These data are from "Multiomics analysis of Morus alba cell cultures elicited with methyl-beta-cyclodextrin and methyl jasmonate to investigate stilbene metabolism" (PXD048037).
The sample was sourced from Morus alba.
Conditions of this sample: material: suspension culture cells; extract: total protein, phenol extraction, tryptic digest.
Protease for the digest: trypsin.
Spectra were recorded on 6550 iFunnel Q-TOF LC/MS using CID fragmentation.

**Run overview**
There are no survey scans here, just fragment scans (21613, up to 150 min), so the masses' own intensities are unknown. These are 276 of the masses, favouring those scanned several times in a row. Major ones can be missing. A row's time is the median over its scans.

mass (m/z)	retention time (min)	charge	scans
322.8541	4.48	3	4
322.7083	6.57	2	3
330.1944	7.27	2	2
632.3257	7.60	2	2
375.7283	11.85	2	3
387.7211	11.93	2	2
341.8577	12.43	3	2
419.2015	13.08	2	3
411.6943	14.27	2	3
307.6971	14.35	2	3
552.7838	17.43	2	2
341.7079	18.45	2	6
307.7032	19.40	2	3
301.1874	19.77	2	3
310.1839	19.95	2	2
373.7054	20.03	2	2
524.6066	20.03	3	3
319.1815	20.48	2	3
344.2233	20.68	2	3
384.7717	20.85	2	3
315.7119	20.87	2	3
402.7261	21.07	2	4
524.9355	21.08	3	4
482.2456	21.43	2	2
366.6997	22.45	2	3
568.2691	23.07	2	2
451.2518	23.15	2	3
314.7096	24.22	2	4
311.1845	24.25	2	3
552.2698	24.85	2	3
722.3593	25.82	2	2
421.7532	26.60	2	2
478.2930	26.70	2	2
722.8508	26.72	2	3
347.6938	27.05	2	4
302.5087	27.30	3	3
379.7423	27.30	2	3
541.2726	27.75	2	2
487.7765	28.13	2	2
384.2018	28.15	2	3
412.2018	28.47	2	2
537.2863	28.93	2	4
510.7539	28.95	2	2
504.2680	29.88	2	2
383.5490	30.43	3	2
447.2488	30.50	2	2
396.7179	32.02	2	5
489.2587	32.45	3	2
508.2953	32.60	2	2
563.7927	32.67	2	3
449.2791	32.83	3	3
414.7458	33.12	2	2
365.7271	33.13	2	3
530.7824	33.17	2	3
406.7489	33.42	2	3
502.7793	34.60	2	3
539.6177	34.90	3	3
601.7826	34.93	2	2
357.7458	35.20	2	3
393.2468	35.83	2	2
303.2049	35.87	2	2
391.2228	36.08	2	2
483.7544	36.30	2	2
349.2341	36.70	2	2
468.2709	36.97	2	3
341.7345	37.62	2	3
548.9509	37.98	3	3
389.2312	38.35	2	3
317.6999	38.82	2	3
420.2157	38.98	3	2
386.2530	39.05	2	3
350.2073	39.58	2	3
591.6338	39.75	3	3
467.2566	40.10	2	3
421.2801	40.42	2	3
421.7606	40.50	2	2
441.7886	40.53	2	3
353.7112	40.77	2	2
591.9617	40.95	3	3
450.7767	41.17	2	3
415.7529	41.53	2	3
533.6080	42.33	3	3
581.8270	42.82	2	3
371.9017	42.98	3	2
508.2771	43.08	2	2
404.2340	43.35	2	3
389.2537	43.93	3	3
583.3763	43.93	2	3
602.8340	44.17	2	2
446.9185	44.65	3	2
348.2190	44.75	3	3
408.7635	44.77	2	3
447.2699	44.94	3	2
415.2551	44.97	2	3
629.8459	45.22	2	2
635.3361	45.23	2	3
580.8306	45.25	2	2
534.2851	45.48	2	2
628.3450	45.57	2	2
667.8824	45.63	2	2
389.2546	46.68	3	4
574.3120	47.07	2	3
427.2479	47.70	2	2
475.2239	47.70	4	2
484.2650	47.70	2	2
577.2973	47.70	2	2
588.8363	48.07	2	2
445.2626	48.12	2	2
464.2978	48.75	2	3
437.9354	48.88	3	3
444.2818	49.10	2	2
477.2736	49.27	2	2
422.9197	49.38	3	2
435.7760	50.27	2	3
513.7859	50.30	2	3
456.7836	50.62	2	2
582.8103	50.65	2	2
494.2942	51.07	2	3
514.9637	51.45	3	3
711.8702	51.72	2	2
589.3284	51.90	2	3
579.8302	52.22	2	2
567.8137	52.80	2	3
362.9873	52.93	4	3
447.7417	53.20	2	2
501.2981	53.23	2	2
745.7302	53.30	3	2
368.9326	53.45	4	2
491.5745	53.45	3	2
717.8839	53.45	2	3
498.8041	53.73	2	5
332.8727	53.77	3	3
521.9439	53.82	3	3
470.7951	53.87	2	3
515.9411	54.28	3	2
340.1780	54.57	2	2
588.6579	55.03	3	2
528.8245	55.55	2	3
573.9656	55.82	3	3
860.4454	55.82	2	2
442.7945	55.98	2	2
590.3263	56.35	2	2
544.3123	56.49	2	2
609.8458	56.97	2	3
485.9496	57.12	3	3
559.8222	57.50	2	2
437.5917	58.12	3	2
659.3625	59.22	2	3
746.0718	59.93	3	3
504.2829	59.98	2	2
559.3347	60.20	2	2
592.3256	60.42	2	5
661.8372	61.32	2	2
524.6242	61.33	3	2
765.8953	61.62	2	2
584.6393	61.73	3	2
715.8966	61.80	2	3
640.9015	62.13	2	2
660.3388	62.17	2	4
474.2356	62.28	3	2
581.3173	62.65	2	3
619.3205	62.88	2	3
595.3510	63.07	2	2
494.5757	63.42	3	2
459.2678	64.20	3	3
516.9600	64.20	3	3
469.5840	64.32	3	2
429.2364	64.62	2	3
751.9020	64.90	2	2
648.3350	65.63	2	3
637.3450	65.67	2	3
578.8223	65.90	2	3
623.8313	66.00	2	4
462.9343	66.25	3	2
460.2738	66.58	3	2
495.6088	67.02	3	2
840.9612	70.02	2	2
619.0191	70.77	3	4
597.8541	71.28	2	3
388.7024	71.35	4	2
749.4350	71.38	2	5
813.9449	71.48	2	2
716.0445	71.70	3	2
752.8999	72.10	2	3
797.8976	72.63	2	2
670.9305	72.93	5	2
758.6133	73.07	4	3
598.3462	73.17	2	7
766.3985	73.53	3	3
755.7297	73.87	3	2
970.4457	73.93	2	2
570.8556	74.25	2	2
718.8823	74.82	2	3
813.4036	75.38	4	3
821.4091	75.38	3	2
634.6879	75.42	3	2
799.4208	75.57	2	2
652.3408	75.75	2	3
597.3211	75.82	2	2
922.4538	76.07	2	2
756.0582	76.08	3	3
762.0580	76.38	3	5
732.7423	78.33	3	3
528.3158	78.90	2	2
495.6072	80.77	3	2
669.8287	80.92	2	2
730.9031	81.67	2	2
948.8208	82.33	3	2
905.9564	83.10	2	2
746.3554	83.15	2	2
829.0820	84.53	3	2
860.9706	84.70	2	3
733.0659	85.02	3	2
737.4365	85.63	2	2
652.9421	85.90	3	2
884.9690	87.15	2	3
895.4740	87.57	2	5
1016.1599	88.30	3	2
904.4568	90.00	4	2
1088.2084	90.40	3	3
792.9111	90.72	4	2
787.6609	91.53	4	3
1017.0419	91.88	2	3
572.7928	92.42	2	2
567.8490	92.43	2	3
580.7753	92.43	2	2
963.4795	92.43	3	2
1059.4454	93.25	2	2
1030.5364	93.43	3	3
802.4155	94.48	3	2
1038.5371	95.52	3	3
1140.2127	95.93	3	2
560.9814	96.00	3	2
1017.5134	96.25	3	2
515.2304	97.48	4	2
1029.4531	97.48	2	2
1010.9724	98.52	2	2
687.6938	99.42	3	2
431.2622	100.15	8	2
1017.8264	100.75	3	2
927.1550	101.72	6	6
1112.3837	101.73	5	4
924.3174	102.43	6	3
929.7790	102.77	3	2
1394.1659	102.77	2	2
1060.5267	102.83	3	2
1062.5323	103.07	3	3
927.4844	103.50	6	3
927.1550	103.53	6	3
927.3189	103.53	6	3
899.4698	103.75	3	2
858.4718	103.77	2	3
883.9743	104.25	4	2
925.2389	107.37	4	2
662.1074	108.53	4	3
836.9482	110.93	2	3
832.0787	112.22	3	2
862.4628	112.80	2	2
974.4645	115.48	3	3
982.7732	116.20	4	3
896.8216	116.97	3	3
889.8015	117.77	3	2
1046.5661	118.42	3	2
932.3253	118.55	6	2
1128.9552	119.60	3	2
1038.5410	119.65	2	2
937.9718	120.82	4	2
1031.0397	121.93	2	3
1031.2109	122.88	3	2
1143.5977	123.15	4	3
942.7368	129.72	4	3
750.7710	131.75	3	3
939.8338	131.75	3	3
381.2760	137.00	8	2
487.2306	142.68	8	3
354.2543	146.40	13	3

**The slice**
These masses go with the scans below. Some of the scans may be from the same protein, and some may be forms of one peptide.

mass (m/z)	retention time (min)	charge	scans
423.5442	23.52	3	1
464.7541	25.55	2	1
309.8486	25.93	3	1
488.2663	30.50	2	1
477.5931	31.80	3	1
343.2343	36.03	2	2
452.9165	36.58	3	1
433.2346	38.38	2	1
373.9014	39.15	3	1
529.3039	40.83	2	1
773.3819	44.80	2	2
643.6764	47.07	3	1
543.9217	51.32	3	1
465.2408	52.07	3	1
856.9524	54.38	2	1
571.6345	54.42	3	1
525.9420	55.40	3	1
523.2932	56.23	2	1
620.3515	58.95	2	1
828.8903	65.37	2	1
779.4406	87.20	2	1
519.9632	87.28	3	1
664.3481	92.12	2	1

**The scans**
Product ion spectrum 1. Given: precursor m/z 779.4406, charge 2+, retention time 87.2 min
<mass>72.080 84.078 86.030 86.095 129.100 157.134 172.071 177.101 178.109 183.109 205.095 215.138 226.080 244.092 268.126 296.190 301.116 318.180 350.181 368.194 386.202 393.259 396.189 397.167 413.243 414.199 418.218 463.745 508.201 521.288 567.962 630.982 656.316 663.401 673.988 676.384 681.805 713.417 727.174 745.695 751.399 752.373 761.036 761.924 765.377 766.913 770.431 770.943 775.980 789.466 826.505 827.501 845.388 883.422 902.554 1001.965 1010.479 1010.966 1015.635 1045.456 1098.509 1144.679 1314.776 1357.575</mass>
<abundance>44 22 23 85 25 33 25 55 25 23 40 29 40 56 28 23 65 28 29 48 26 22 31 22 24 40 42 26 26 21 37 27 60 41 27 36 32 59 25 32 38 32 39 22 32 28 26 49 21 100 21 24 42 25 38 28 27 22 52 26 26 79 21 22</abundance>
Fragment ions: imm(V) = 72.080; imm(L/I) = 86.095; y_1-18 = 129.100; b_2-18 = 226.080; b_2 = 244.092; b_3 = 301.116; a_4 = 386.202; b_4-18 = 396.189; b_4-17 = 397.167; b_4 = 414.199; b_6 = 656.316; y_6 = 676.384; b_7-18 = 751.399; b_7-17 = 752.373; prec-18^2 = 770.431; y_7 = 789.466; y_8 = 902.554; y_9 = 1015.635; y_10 = 1144.679; y_12 = 1314.776
Peptide call: ENGIELILSTEIVK (prob. 99%)
From: monodehydroascorbate reductase (NADH) (L484_013778, W9QI51, Morus notabilis)

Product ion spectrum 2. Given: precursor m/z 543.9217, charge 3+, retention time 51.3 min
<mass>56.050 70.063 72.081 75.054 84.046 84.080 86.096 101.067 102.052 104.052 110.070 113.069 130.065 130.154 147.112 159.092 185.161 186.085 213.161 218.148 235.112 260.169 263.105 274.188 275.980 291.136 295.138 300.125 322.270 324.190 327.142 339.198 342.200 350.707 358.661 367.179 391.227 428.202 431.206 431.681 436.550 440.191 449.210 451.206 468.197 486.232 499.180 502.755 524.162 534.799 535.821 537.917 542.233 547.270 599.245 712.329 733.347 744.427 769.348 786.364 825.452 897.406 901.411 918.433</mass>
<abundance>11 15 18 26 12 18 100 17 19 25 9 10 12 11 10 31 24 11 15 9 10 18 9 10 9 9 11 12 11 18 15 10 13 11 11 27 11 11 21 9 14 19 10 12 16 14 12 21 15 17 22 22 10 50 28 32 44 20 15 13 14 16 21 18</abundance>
Fragment ions: imm(E-18) = 84.046; imm(K-17) = 84.080; imm(L/I) = 86.096; y_2-17^2 = 101.067; imm(M) = 104.052; imm(H) = 110.070; y_1 = 147.112; imm(W) = 159.092; y_2 = 218.148; b_6^2 = 300.125; y_6-17^2 = 358.661; y_6^2 = 367.179; y_7^2 = 431.206; b_9^2 = 449.210; y_8-17^2 = 451.206; b_5 = 468.197; prec-18^3 = 537.917; y_5 = 547.270; b_6 = 599.245; b_7 = 712.329; y_6 = 733.347; b_8 = 769.348; b_9 = 897.406; y_8-17 = 901.411; y_8 = 918.433
Peptide call: GMAHAMLGQWEEAAK (prob. 99%)
From: Hsc70-interacting protein (L484_018995, W9QUF2, Morus notabilis)

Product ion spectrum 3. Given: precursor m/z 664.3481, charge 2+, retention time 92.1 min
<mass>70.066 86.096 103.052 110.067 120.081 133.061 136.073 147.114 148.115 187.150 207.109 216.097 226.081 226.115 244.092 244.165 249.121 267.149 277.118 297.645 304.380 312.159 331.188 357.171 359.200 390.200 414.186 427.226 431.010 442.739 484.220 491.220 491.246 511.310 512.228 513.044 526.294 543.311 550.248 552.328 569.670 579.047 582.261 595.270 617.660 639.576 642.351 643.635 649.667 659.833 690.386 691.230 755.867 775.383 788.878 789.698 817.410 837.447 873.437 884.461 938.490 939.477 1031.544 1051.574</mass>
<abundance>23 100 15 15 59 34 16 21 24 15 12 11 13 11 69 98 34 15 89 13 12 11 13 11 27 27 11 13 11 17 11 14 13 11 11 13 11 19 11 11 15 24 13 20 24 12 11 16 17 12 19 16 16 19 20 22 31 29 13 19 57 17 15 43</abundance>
Fragment ions: imm(P) = 70.066; imm(L/I) = 86.096; imm(F) = 120.081; y_1 = 147.114; y_2 = 244.165; a_2 = 249.121; b_2 = 277.118; b_3 = 390.200; b_4 = 491.246; y_9^2 = 526.294; y_5 = 543.311; y_6 = 690.386; y_7 = 837.447; y_8 = 938.490; y_9 = 1051.574
Peptide call: FELTFFALDPK (prob. 99%)
From: argininosuccinate synthase (L484_002180, W9S1K2, Morus notabilis)

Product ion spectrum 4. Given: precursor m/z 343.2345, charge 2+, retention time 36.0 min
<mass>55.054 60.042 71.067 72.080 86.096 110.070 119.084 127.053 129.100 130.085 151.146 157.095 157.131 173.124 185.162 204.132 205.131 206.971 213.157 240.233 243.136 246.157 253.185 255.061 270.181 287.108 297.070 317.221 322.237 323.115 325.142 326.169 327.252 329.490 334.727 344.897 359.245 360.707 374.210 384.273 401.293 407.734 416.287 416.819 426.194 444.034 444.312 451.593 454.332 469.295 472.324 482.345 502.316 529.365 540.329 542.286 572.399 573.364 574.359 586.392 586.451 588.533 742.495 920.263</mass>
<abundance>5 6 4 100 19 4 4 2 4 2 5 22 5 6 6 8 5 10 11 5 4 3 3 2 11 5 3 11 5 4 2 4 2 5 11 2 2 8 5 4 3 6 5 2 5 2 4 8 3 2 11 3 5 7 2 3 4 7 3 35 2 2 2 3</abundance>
Fragment ions: imm(V) = 72.080; imm(L/I) = 86.096; a_2 = 129.100; y_1-17 = 130.085; b_2 = 157.095; y_2 = 204.132; b_3 = 270.181; y_3 = 317.221; prec-17^2 = 334.727; y_4 = 416.287; y_5 = 529.365; y_6 = 586.392
Peptide call: VGLVIGK (prob. 65%)
From: Far upstream element-binding protein 2 (L484_019523, W9R3G4, Morus notabilis), if the peptide is right

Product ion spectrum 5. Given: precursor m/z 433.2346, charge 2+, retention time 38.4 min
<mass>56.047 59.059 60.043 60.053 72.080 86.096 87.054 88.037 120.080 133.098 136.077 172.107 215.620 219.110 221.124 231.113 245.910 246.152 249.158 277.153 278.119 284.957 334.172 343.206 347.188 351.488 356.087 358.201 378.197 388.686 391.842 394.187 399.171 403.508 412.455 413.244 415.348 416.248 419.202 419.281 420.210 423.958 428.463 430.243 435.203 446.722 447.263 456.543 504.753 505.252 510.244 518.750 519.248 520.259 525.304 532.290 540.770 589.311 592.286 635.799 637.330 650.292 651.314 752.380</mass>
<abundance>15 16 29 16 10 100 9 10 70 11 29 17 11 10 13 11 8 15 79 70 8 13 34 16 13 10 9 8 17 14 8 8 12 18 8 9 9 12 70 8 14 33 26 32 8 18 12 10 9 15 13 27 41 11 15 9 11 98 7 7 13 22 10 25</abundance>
Fragment ions: imm(L/I) = 86.096; imm(Y) = 136.077; a_2 = 249.158; b_2 = 277.153; b_3 = 334.172; y_3 = 419.202; b_4 = 447.263; y_4 = 532.290; y_5 = 589.311; y_6 = 752.380
Peptide call: LYGLPM(+15.99)R (prob. 90%)
From: argininosuccinate synthase (L484_002180, W9S1K2, Morus notabilis)

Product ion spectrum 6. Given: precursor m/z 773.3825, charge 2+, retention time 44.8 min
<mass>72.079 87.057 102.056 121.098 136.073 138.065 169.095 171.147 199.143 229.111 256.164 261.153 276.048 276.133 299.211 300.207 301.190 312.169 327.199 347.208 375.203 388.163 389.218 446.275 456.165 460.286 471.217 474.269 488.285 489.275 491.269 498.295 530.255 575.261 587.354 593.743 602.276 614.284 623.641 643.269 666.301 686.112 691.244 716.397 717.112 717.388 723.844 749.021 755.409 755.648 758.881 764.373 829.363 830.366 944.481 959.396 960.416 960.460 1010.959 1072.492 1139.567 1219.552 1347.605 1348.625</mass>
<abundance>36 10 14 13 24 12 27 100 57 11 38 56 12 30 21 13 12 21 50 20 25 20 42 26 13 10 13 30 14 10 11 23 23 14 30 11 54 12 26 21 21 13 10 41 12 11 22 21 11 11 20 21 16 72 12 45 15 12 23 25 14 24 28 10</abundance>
Fragment ions: imm(V) = 72.079; imm(E) = 102.056; a_2 = 171.147; b_2 = 199.143; b_3 = 256.164; y_2 = 261.153; internal GAF = 276.133; b_4 = 327.199; internal VGAF = 375.203; internal GAFL = 389.218; a_5 = 446.275; b_5 = 474.269; b_6 = 587.354; y_5 = 602.276; b_7 = 716.397; y_14^2 = 723.844; b_8-18 = 755.409; prec-18^2 = 764.373; y_8 = 830.366; b_10 = 944.481; y_9 = 959.396; y_10 = 1072.492; y_11 = 1219.552; y_13 = 1347.605
Peptide call: VVGAFLEGGNPDENK (prob. 99%)
From: monodehydroascorbate reductase (NADH) (L484_013778, W9QI51, Morus notabilis)

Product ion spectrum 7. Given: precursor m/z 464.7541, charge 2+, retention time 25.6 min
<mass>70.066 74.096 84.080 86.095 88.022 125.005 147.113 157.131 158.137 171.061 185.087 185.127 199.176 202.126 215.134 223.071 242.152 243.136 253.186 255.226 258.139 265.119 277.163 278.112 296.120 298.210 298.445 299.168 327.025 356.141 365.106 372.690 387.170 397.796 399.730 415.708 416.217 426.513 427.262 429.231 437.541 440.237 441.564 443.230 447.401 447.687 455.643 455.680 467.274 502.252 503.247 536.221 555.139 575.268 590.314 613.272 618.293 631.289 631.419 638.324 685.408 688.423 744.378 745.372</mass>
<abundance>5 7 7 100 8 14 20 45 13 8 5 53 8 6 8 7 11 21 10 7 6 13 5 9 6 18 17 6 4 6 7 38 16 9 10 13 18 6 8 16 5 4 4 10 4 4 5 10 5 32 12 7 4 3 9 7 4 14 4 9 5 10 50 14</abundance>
Fragment ions: imm(P) = 70.066; imm(K-17) = 84.080; imm(L/I) = 86.095; y_1 = 147.113; a_2 = 157.131; b_2 = 185.127; y_2-18 = 258.139; b_3 = 298.210; internal EPE = 356.141; y_6^2 = 372.690; y_7^2 = 429.231; y_4 = 502.252; y_5-18 = 613.272; y_5 = 631.289; y_6 = 744.378
Peptide call: ALIEPEEK (prob. 95%)
From: Glucosidase II subunit alpha (L484_014726, W9R074, Morus notabilis)

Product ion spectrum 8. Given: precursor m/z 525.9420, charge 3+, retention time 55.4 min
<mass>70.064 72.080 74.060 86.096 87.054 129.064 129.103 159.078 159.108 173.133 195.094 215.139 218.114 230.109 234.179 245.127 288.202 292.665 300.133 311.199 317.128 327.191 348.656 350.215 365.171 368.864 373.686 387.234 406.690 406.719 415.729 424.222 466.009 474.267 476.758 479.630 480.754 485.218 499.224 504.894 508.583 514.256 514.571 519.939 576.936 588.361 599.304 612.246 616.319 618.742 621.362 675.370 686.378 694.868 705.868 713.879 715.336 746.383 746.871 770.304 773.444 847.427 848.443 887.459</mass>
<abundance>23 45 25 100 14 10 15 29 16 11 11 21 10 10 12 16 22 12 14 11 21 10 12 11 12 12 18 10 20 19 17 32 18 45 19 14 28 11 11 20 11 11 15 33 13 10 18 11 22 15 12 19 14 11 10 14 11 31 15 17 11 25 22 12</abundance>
Fragment ions: imm(V) = 72.080; imm(T) = 74.060; imm(L/I) = 86.096; internal TG = 159.078; internal LT = 215.139; y_2 = 288.202; y_5-18^2 = 292.665; b_3 = 317.128; y_7^2 = 373.686; y_8^2 = 424.222; y_4 = 474.267; y_9^2 = 480.754; b_5-18 = 499.224; prec-18^3 = 519.939; b_6 = 616.319; y_14-18^2 = 713.879; y_7 = 746.383; y_8 = 847.427; b_9 = 887.459
Peptide call: MGQLSVLTGSQGEIR (prob. 99%)
From: Peroxidase (L484_001961, W9SM58, Morus notabilis)

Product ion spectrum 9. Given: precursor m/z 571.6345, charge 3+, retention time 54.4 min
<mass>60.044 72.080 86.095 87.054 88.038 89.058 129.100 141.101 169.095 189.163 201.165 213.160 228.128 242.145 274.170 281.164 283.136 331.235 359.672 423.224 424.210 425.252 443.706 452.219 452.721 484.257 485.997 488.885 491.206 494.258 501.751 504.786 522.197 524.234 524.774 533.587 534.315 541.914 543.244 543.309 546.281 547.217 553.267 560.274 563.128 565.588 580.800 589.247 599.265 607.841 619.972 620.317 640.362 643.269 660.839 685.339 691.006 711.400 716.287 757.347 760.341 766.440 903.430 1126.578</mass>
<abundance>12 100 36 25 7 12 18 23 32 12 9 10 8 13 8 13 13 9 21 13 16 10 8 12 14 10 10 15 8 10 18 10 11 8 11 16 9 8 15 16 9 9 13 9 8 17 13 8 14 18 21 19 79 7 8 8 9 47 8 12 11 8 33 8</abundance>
Fragment ions: imm(S) = 60.044; imm(V) = 72.080; imm(L/I) = 86.095; imm(N) = 87.054; imm(D) = 88.038; y_1-18 = 129.100; internal PPLD = 423.224; internal PPLDA = 494.258; b_5-17 = 543.244; y_5 = 543.309; b_5 = 560.274; y_6 = 640.362; y_15-18^2 = 660.839; y_7 = 711.400; b_8-18 = 757.347; b_10 = 903.430
Peptide call: LFNNASAGAGVAPPLDAK (prob. 90%)
From: Far upstream element-binding protein 2 (L484_019523, W9R3G4, Morus notabilis)

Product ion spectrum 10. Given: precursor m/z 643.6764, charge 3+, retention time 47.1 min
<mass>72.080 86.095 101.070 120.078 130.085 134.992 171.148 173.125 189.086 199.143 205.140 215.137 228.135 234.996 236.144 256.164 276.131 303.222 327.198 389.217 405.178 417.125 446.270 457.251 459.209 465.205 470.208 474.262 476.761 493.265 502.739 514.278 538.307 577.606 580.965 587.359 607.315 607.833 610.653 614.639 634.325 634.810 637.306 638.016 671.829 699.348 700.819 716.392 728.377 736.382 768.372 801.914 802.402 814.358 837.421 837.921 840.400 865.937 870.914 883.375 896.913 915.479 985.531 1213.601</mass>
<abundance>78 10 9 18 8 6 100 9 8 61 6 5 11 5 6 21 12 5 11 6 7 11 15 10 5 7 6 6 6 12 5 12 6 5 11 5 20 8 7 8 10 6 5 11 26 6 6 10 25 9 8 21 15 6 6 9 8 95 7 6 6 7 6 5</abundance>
Against scan 6, the neutral mass is about 383.26 Da heavier. Recurring here: scan 6's b_2, b_3, b_4, b_5, b_6 and b_7. Moved by the same mass, divided by the ion's charge: that scan's y_5 to 985.531 (y_9 here), y_8 to 1213.601 (y_12 here), y_14^2 to 915.479 (y_18^2 here).
Fragment ions: imm(V) = 72.080; imm(L/I) = 86.095; imm(F) = 120.078; y_1-17 = 130.085; a_2 = 171.148; b_2 = 199.143; internal VGA = 228.135; b_3 = 256.164; internal GAF = 276.131; b_4 = 327.198; internal GAFL = 389.217; a_5 = 446.270; b_5 = 474.262; y_9^2 = 493.265; b_6 = 587.359; y_12^2 = 607.315; y_13^2 = 671.829; b_7 = 716.392; y_14^2 = 728.377; y_15^2 = 801.914; y_16^2 = 837.421; y_16^2+i = 837.921; y_17^2 = 865.937; y_18^2 = 915.479; y_9 = 985.531; y_12 = 1213.601
Peptide call: VVGAFLEGGNPDENKAIAK (prob. 90%)
From: monodehydroascorbate reductase (NADH) (L484_013778, W9QI51, Morus notabilis)

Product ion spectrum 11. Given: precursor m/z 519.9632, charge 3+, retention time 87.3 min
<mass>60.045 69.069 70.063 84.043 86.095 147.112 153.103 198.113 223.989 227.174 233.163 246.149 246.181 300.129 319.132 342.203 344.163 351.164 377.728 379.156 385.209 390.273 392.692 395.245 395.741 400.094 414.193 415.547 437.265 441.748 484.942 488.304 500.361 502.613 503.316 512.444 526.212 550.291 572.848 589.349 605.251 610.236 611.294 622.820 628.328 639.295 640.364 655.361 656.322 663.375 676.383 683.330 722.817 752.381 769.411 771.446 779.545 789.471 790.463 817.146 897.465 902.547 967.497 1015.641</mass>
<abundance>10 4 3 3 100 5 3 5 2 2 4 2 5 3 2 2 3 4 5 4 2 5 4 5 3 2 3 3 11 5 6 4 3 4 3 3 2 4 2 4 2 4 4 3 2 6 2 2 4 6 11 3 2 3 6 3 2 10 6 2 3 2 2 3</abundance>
Same neutral mass as scan 1, in a different charge state and at about the same time. The peaks in common include scan 1's b_4, b_6, y_6, y_7, y_8 and y_9.
Fragment ions: imm(S) = 60.045; imm(E-18) = 84.043; imm(L/I) = 86.095; y_1 = 147.112; internal LI = 227.174; y_2 = 246.181; internal EIV = 342.203; y_7^2 = 395.245; b_4 = 414.193; y_4 = 488.304; b_5-17 = 526.212; y_10^2 = 572.848; y_5 = 589.349; a_6 = 628.328; b_6-17 = 639.295; b_6 = 656.322; y_6 = 676.383; b_7-17 = 752.381; b_7 = 769.411; y_7-18 = 771.446; y_7 = 789.471; y_8 = 902.547; y_9 = 1015.641
Peptide call: ENGIELILSTEIVK (prob. 98%)
From: monodehydroascorbate reductase (NADH) (L484_013778, W9QI51, Morus notabilis)

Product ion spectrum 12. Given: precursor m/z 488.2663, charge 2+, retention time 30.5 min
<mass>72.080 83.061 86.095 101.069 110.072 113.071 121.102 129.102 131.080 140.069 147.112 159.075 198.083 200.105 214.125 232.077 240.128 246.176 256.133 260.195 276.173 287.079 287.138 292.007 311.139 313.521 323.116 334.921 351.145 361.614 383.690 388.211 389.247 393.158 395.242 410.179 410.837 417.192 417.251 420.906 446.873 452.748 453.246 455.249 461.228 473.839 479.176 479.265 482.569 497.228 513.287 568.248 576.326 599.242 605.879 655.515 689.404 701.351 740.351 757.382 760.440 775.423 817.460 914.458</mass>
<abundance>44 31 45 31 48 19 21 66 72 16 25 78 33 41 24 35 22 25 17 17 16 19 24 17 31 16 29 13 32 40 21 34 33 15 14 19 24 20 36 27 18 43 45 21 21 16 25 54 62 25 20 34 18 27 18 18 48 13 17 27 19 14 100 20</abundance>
Fragment ions: imm(V) = 72.080; imm(L/I) = 86.095; y_1-18 = 129.102; a_2 = 131.080; y_1 = 147.112; b_2 = 159.075; internal GAC = 232.077; b_4 = 287.138; y_9^2 = 452.748; y_9^2+i = 453.246; prec-18^2 = 479.265; y_6 = 689.404; y_7 = 760.440; y_8 = 817.460
Peptide call: ASGACQLVVK (prob. 98%)
From: argininosuccinate synthase (L484_002180, W9S1K2, Morus notabilis)

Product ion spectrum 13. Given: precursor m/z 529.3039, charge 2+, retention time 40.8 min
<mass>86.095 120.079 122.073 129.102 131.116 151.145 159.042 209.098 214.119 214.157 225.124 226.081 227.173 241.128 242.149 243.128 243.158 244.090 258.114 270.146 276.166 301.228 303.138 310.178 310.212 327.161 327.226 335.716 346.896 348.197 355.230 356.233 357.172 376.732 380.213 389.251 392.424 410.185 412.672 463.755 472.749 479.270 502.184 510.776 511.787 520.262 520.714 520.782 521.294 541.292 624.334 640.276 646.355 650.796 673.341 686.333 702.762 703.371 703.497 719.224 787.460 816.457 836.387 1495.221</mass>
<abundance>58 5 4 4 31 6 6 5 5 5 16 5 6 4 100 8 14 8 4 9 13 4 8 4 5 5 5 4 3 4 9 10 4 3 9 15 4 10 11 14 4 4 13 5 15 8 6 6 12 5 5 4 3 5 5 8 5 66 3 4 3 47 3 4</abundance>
Fragment ions: imm(L/I) = 86.095; a_2 = 214.157; b_2-17 = 225.124; b_2 = 242.149; y_2 = 276.166; b_3 = 355.230; y_3 = 389.251; y_8-18^2 = 463.755; y_5 = 646.355; y_6 = 703.371; y_7 = 816.457
Peptide call: LQIGQELTR (prob. 99%)
From: Cell division protein FtsZ-2-2-like protein (L484_015396, W9RNX7, Morus notabilis)

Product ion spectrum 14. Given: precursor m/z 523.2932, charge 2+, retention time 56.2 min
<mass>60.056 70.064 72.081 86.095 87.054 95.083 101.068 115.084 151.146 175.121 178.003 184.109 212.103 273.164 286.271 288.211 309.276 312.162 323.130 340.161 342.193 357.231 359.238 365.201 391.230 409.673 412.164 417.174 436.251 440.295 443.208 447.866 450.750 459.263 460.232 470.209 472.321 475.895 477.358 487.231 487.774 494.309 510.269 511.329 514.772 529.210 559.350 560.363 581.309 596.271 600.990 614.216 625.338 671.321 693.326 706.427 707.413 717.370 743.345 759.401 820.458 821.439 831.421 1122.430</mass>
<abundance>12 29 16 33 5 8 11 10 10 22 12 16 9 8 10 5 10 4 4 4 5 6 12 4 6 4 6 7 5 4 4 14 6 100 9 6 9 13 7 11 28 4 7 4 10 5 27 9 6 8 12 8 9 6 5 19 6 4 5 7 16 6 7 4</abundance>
Fragment ions: imm(P) = 70.064; imm(L/I) = 86.095; imm(N) = 87.054; y_1 = 175.121; internal PN-28 = 184.109; internal PN = 212.103; b_4-17 = 323.130; b_4 = 340.161; y_3 = 359.238; y_8-17^2 = 450.750; y_8^2 = 459.263; b_5-17 = 470.209; y_4 = 472.321; b_5 = 487.231; y_9^2 = 487.774; prec-17^2 = 514.772; y_5 = 559.350; y_6 = 706.427; y_7 = 820.458
Peptide call: AGPNFSLAIR (prob. 99%)
From: Uncharacterized protein (L484_013688, W9R1H4, Morus notabilis)

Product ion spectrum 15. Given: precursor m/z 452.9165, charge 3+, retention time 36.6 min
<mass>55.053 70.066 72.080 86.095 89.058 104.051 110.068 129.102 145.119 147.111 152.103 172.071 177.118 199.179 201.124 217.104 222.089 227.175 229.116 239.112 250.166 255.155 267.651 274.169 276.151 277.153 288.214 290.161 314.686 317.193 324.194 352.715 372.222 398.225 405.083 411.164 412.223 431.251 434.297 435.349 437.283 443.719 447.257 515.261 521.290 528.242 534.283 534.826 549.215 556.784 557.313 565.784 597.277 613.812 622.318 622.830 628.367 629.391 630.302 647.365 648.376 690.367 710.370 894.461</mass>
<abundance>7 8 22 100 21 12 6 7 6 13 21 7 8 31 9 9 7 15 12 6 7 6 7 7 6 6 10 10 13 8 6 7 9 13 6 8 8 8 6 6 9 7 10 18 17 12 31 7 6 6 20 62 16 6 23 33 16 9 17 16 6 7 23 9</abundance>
Fragment ions: imm(V) = 72.080; imm(L/I) = 86.095; imm(M) = 104.051; y_1-18 = 129.102; y_1 = 147.111; a_2 = 199.179; internal LS = 201.124; b_2 = 227.175; internal TH = 239.112; y_5^2 = 267.651; b_5^2 = 290.161; y_6^2 = 324.194; b_7^2 = 412.223; y_4 = 447.257; y_9^2 = 515.261; y_5 = 534.283; y_10-18^2 = 556.784; y_10^2 = 565.784; y_11-17^2 = 613.812; y_11^2 = 622.318; y_6 = 647.365; b_6 = 710.370
Peptide call: LLTHNMLSSNVK (prob. 99%)
From: TRM112-like protein (L484_003399, W9RVB7, Morus notabilis)

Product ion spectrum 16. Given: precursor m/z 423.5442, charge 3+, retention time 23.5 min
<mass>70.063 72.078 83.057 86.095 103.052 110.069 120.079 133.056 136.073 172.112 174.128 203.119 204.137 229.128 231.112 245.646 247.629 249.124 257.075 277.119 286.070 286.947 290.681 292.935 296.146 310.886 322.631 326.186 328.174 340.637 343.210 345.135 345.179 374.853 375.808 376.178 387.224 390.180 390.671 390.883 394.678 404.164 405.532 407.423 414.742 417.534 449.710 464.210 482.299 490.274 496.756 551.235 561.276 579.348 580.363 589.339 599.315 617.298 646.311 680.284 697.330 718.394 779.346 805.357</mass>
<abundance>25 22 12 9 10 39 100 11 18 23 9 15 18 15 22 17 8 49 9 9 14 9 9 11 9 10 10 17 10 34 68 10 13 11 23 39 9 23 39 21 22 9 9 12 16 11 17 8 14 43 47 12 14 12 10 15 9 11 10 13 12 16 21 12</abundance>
Fragment ions: imm(P) = 70.063; imm(V) = 72.078; imm(H) = 110.069; imm(F) = 120.079; y_2-17 = 229.128; y_4^2 = 245.646; a_2 = 249.124; b_2 = 277.119; y_3-17 = 326.186; b_5^2 = 340.637; y_3 = 343.210; b_6^2 = 390.180; internal EHH = 404.164; prec-18^3 = 417.534; y_4 = 490.274; y_8^2 = 496.756; b_4 = 551.235; y_9^2 = 561.276; y_5 = 589.339; b_5 = 680.284; y_6 = 718.394; b_6 = 779.346
Peptide call: FEHHEVFPAR (prob. 99%)
From: diaminopimelate epimerase (L484_008907, W9REY5, Morus notabilis)

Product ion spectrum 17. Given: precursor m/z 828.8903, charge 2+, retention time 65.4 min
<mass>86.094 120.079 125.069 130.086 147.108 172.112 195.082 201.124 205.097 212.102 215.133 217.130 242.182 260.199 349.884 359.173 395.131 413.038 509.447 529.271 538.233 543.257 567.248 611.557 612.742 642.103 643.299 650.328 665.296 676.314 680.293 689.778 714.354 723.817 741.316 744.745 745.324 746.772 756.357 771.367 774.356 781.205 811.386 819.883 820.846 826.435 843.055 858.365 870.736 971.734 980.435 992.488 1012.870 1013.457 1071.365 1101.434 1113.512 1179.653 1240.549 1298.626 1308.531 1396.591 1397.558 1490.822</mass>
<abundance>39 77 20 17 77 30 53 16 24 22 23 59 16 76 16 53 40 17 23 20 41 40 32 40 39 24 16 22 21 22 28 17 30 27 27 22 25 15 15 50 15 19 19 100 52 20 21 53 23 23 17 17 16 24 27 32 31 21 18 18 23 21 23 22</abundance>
Fragment ions: no assignments
Peptide call: no reliable match

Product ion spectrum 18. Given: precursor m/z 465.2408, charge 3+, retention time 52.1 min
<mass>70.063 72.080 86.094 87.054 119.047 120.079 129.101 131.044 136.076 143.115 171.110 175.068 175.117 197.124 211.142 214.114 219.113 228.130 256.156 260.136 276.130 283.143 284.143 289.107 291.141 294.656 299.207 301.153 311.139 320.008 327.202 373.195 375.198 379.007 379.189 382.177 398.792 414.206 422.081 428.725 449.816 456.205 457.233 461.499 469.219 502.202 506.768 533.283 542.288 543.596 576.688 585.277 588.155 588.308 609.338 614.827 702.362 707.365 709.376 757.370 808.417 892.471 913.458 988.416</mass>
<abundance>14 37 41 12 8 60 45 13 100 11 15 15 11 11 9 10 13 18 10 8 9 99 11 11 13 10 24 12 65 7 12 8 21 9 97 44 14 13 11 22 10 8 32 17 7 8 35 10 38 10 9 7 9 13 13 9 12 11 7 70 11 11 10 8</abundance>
Fragment ions: imm(P) = 70.063; imm(V) = 72.080; imm(F) = 120.079; imm(Y) = 136.076; y_1 = 175.117; internal FA = 219.113; a_2 = 283.143; b_2 = 311.139; internal AVGV = 327.202; y_7^2 = 379.189; b_3 = 382.177; y_8^2 = 428.725; y_9^2 = 457.233; y_10^2 = 506.768; y_11-18^2 = 533.283; y_11^2 = 542.288; y_7 = 757.370; y_9 = 913.458
Peptide call: YFAVGVPGSFHGR (prob. 99%)
From: Putative S-adenosylmethionine-dependent methyltransferase (L484_016217, W9SAB6, Morus notabilis)

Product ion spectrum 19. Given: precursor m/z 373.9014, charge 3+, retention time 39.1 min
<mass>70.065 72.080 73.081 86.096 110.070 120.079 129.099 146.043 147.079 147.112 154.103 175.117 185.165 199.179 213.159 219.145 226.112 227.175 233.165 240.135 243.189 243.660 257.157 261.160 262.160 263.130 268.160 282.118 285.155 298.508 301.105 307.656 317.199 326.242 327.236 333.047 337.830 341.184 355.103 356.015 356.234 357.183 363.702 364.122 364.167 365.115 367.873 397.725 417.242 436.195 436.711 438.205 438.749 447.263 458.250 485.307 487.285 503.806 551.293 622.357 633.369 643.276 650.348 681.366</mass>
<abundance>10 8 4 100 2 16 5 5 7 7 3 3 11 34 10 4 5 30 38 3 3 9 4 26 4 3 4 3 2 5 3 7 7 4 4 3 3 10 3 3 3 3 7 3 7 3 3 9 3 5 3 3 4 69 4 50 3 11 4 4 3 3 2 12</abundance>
Fragment ions: imm(P) = 70.065; imm(V) = 72.080; imm(L/I) = 86.096; imm(H) = 110.070; y_1 = 147.112; internal IV-28 = 185.165; a_2 = 199.179; internal IV = 213.159; b_2 = 227.175; internal GHS = 282.118; y_9^3 = 298.508; b_3 = 326.242; y_7^2 = 341.184; y_8^2 = 397.725; y_9-17^2 = 438.749; y_9^2 = 447.263; y_5 = 487.285; y_10^2 = 503.806; y_7 = 681.366
Peptide call: IIVLGHSGVPK (prob. 99%)
From: Glucosidase II subunit alpha (L484_014726, W9R074, Morus notabilis)

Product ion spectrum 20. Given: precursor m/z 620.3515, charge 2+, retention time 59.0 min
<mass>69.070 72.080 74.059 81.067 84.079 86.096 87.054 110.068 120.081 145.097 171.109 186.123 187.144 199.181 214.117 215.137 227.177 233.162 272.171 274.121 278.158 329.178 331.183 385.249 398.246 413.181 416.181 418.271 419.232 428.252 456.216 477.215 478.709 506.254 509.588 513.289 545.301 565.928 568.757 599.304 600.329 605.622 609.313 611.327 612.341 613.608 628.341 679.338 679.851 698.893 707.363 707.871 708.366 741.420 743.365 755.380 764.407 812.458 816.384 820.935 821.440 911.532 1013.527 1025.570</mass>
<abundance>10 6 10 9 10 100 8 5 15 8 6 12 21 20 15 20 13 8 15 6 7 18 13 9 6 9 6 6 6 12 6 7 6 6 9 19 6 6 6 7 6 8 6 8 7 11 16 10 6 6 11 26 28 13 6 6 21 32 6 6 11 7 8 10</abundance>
Fragment ions: imm(V) = 72.080; a_1 = 74.059; imm(L/I) = 86.096; imm(N) = 87.054; internal NV-28 = 186.123; a_2 = 187.144; internal NV = 214.117; b_2 = 215.137; y_2 = 272.171; b_3 = 329.178; y_3 = 385.249; b_4 = 428.252; y_9^2 = 513.289; y_5 = 628.341; b_7 = 741.420; y_7 = 812.458; y_8 = 911.532; y_9 = 1025.570
Peptide call: TLNVALENLPR (prob. 90%)
From: EF-hand domain-containing protein (L484_003233, W9QG68, Morus notabilis)

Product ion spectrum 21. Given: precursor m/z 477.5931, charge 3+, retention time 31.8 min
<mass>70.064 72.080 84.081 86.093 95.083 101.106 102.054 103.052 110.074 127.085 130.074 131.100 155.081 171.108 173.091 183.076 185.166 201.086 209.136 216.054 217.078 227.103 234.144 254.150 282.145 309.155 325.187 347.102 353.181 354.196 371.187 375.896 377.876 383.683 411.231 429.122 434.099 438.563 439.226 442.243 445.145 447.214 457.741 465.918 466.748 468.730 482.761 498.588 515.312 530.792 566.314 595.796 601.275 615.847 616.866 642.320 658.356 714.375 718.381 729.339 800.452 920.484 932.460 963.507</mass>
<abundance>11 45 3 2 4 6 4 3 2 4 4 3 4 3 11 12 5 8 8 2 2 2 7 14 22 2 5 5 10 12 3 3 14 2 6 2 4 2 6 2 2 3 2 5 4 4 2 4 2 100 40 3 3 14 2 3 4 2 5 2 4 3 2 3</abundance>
Fragment ions: imm(P) = 70.064; imm(V) = 72.080; imm(K-17) = 84.081; imm(L/I) = 86.093; imm(K) = 101.106; a_1 = 102.054; a_2 = 173.091; b_2-18 = 183.076; b_2 = 201.086; y_2 = 234.144; b_3-18 = 282.145; b_4-18 = 353.181; b_4 = 371.187; y_10^3 = 377.876; y_5 = 515.312; y_9^2 = 530.792; y_10^2 = 566.314; y_11^2 = 615.847; y_7 = 800.452; y_8 = 963.507
Peptide call: EAVAPYERPALSK (prob. 99%)
From: monodehydroascorbate reductase (NADH) (L484_013778, W9QI51, Morus notabilis)

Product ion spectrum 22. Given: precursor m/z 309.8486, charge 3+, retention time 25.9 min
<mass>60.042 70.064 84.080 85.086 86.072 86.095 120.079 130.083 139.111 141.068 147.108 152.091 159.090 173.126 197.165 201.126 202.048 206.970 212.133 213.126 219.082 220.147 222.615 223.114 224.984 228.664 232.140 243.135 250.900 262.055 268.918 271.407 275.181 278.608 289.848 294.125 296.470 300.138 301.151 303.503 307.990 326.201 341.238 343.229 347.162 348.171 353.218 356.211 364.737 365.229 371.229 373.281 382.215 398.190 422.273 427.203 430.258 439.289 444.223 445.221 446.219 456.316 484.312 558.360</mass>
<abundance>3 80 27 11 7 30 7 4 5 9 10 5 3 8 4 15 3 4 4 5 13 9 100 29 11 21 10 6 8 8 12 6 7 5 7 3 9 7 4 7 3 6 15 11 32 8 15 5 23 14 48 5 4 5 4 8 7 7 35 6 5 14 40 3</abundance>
Fragment ions: imm(P) = 70.064; imm(K-17) = 84.080; imm(L/I) = 86.095; y_4^2 = 222.615; y_2 = 232.140; internal IE = 243.135; a_3 = 343.229; y_3 = 347.162; b_3-18 = 353.218; b_3 = 371.229; y_4 = 444.223; a_4 = 456.316; b_4 = 484.312
Peptide call: KIEIPN(+0.98)GR (prob. 60%)
From: Far upstream element-binding protein 2 (L484_019523, W9R3G4, Morus notabilis), if the peptide is right

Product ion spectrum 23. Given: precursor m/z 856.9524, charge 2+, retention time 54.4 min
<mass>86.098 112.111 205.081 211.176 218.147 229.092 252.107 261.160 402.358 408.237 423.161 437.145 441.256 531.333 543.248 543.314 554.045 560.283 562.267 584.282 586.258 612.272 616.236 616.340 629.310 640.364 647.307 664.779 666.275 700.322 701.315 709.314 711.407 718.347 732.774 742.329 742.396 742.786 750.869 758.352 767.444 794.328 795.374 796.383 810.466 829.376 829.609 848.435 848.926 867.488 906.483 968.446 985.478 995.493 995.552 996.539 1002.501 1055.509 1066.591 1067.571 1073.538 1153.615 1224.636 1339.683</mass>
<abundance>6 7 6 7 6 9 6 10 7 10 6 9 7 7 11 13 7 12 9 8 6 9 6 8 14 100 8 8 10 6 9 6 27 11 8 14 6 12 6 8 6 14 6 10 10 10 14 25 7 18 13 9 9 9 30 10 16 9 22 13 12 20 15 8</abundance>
Same neutral mass as scan 9, at another charge and at about the same time. The peaks in common include scan 9's b_5, y_5, y_6 and y_7.
Fragment ions: imm(L/I) = 86.098; y_2 = 218.147; internal NN = 229.092; b_2 = 261.160; b_5-17 = 543.248; y_5 = 543.314; b_5 = 560.283; b_6-18 = 629.310; y_6 = 640.364; b_6 = 647.307; b_7-17 = 701.315; y_7 = 711.407; b_7 = 718.347; b_8-17 = 758.352; y_8 = 810.466; b_9-17 = 829.376; prec-17^2 = 848.435; y_9 = 867.488; b_11-17 = 985.478; y_11 = 995.552; b_11 = 1002.501; b_12-18 = 1055.509; y_12 = 1066.591; b_12 = 1073.538; y_13 = 1153.615; y_14 = 1224.636
Peptide call: LFNNASAGAGVAPPLDAK (prob. 99%)
From: Far upstream element-binding protein 2 (L484_019523, W9R3G4, Morus notabilis)

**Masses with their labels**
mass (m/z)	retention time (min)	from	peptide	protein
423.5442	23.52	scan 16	FEHHEVFPAR	diaminopimelate epimerase (W9REY5)
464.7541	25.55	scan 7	ALIEPEEK	Glucosidase II subunit alpha (W9R074)
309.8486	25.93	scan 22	KIEIPN(+0.98)GR (uncertain)	Far upstream element-binding protein 2 (W9R3G4), if the peptide is right
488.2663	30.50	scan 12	ASGACQLVVK	argininosuccinate synthase (W9S1K2)
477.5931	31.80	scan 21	EAVAPYERPALSK	monodehydroascorbate reductase (NADH) (W9QI51)
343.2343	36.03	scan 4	VGLVIGK (uncertain)	Far upstream element-binding protein 2 (W9R3G4), if the peptide is right
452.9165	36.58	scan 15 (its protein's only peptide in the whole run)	LLTHNMLSSNVK	TRM112-like protein (W9RVB7) (rests on one peptide)
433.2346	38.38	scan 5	LYGLPM(+15.99)R	argininosuccinate synthase (W9S1K2)
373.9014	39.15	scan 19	IIVLGHSGVPK	Glucosidase II subunit alpha (W9R074)
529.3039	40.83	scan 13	LQIGQELTR	Cell division protein FtsZ-2-2-like protein (W9RNX7)
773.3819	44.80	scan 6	VVGAFLEGGNPDENK	monodehydroascorbate reductase (NADH) (W9QI51)
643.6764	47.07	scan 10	VVGAFLEGGNPDENKAIAK	monodehydroascorbate reductase (NADH) (W9QI51)
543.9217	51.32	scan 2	GMAHAMLGQWEEAAK	Hsc70-interacting protein (W9QUF2)
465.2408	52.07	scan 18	YFAVGVPGSFHGR	Putative S-adenosylmethionine-dependent methyltransferase (W9SAB6)
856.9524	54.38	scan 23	LFNNASAGAGVAPPLDAK	Far upstream element-binding protein 2 (W9R3G4)
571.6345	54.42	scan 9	LFNNASAGAGVAPPLDAK	Far upstream element-binding protein 2 (W9R3G4)
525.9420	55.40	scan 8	MGQLSVLTGSQGEIR	Peroxidase (W9SM58)
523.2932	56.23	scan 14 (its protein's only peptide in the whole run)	AGPNFSLAIR	Uncharacterized protein (W9R1H4) (rests on one peptide)
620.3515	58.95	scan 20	TLNVALENLPR	EF-hand domain-containing protein (W9QG68)
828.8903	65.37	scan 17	unknown	-
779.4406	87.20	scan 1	ENGIELILSTEIVK	monodehydroascorbate reductase (NADH) (W9QI51)
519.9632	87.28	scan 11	ENGIELILSTEIVK	monodehydroascorbate reductase (NADH) (W9QI51)
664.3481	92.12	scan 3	FELTFFALDPK	argininosuccinate synthase (W9S1K2)

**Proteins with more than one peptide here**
- Scans 1, 6, 10, 11 and 21: 4 peptides of monodehydroascorbate reductase (NADH) (L484_013778, W9QI51, Morus notabilis). These scans cover residues 40-52, 84-97 and 419-437 of its 462 residues.
- Scans 3, 5 and 12: 3 peptides of argininosuccinate synthase (L484_002180, W9S1K2, Morus notabilis). These scans cover residues 72-81, 139-149 and 910-916 of its 925 residues.
- Scans 7 and 19: 2 peptides of Glucosidase II subunit alpha (L484_014726, W9R074, Morus notabilis). These scans cover residues 813-823 and 825-832 of its 870 residues.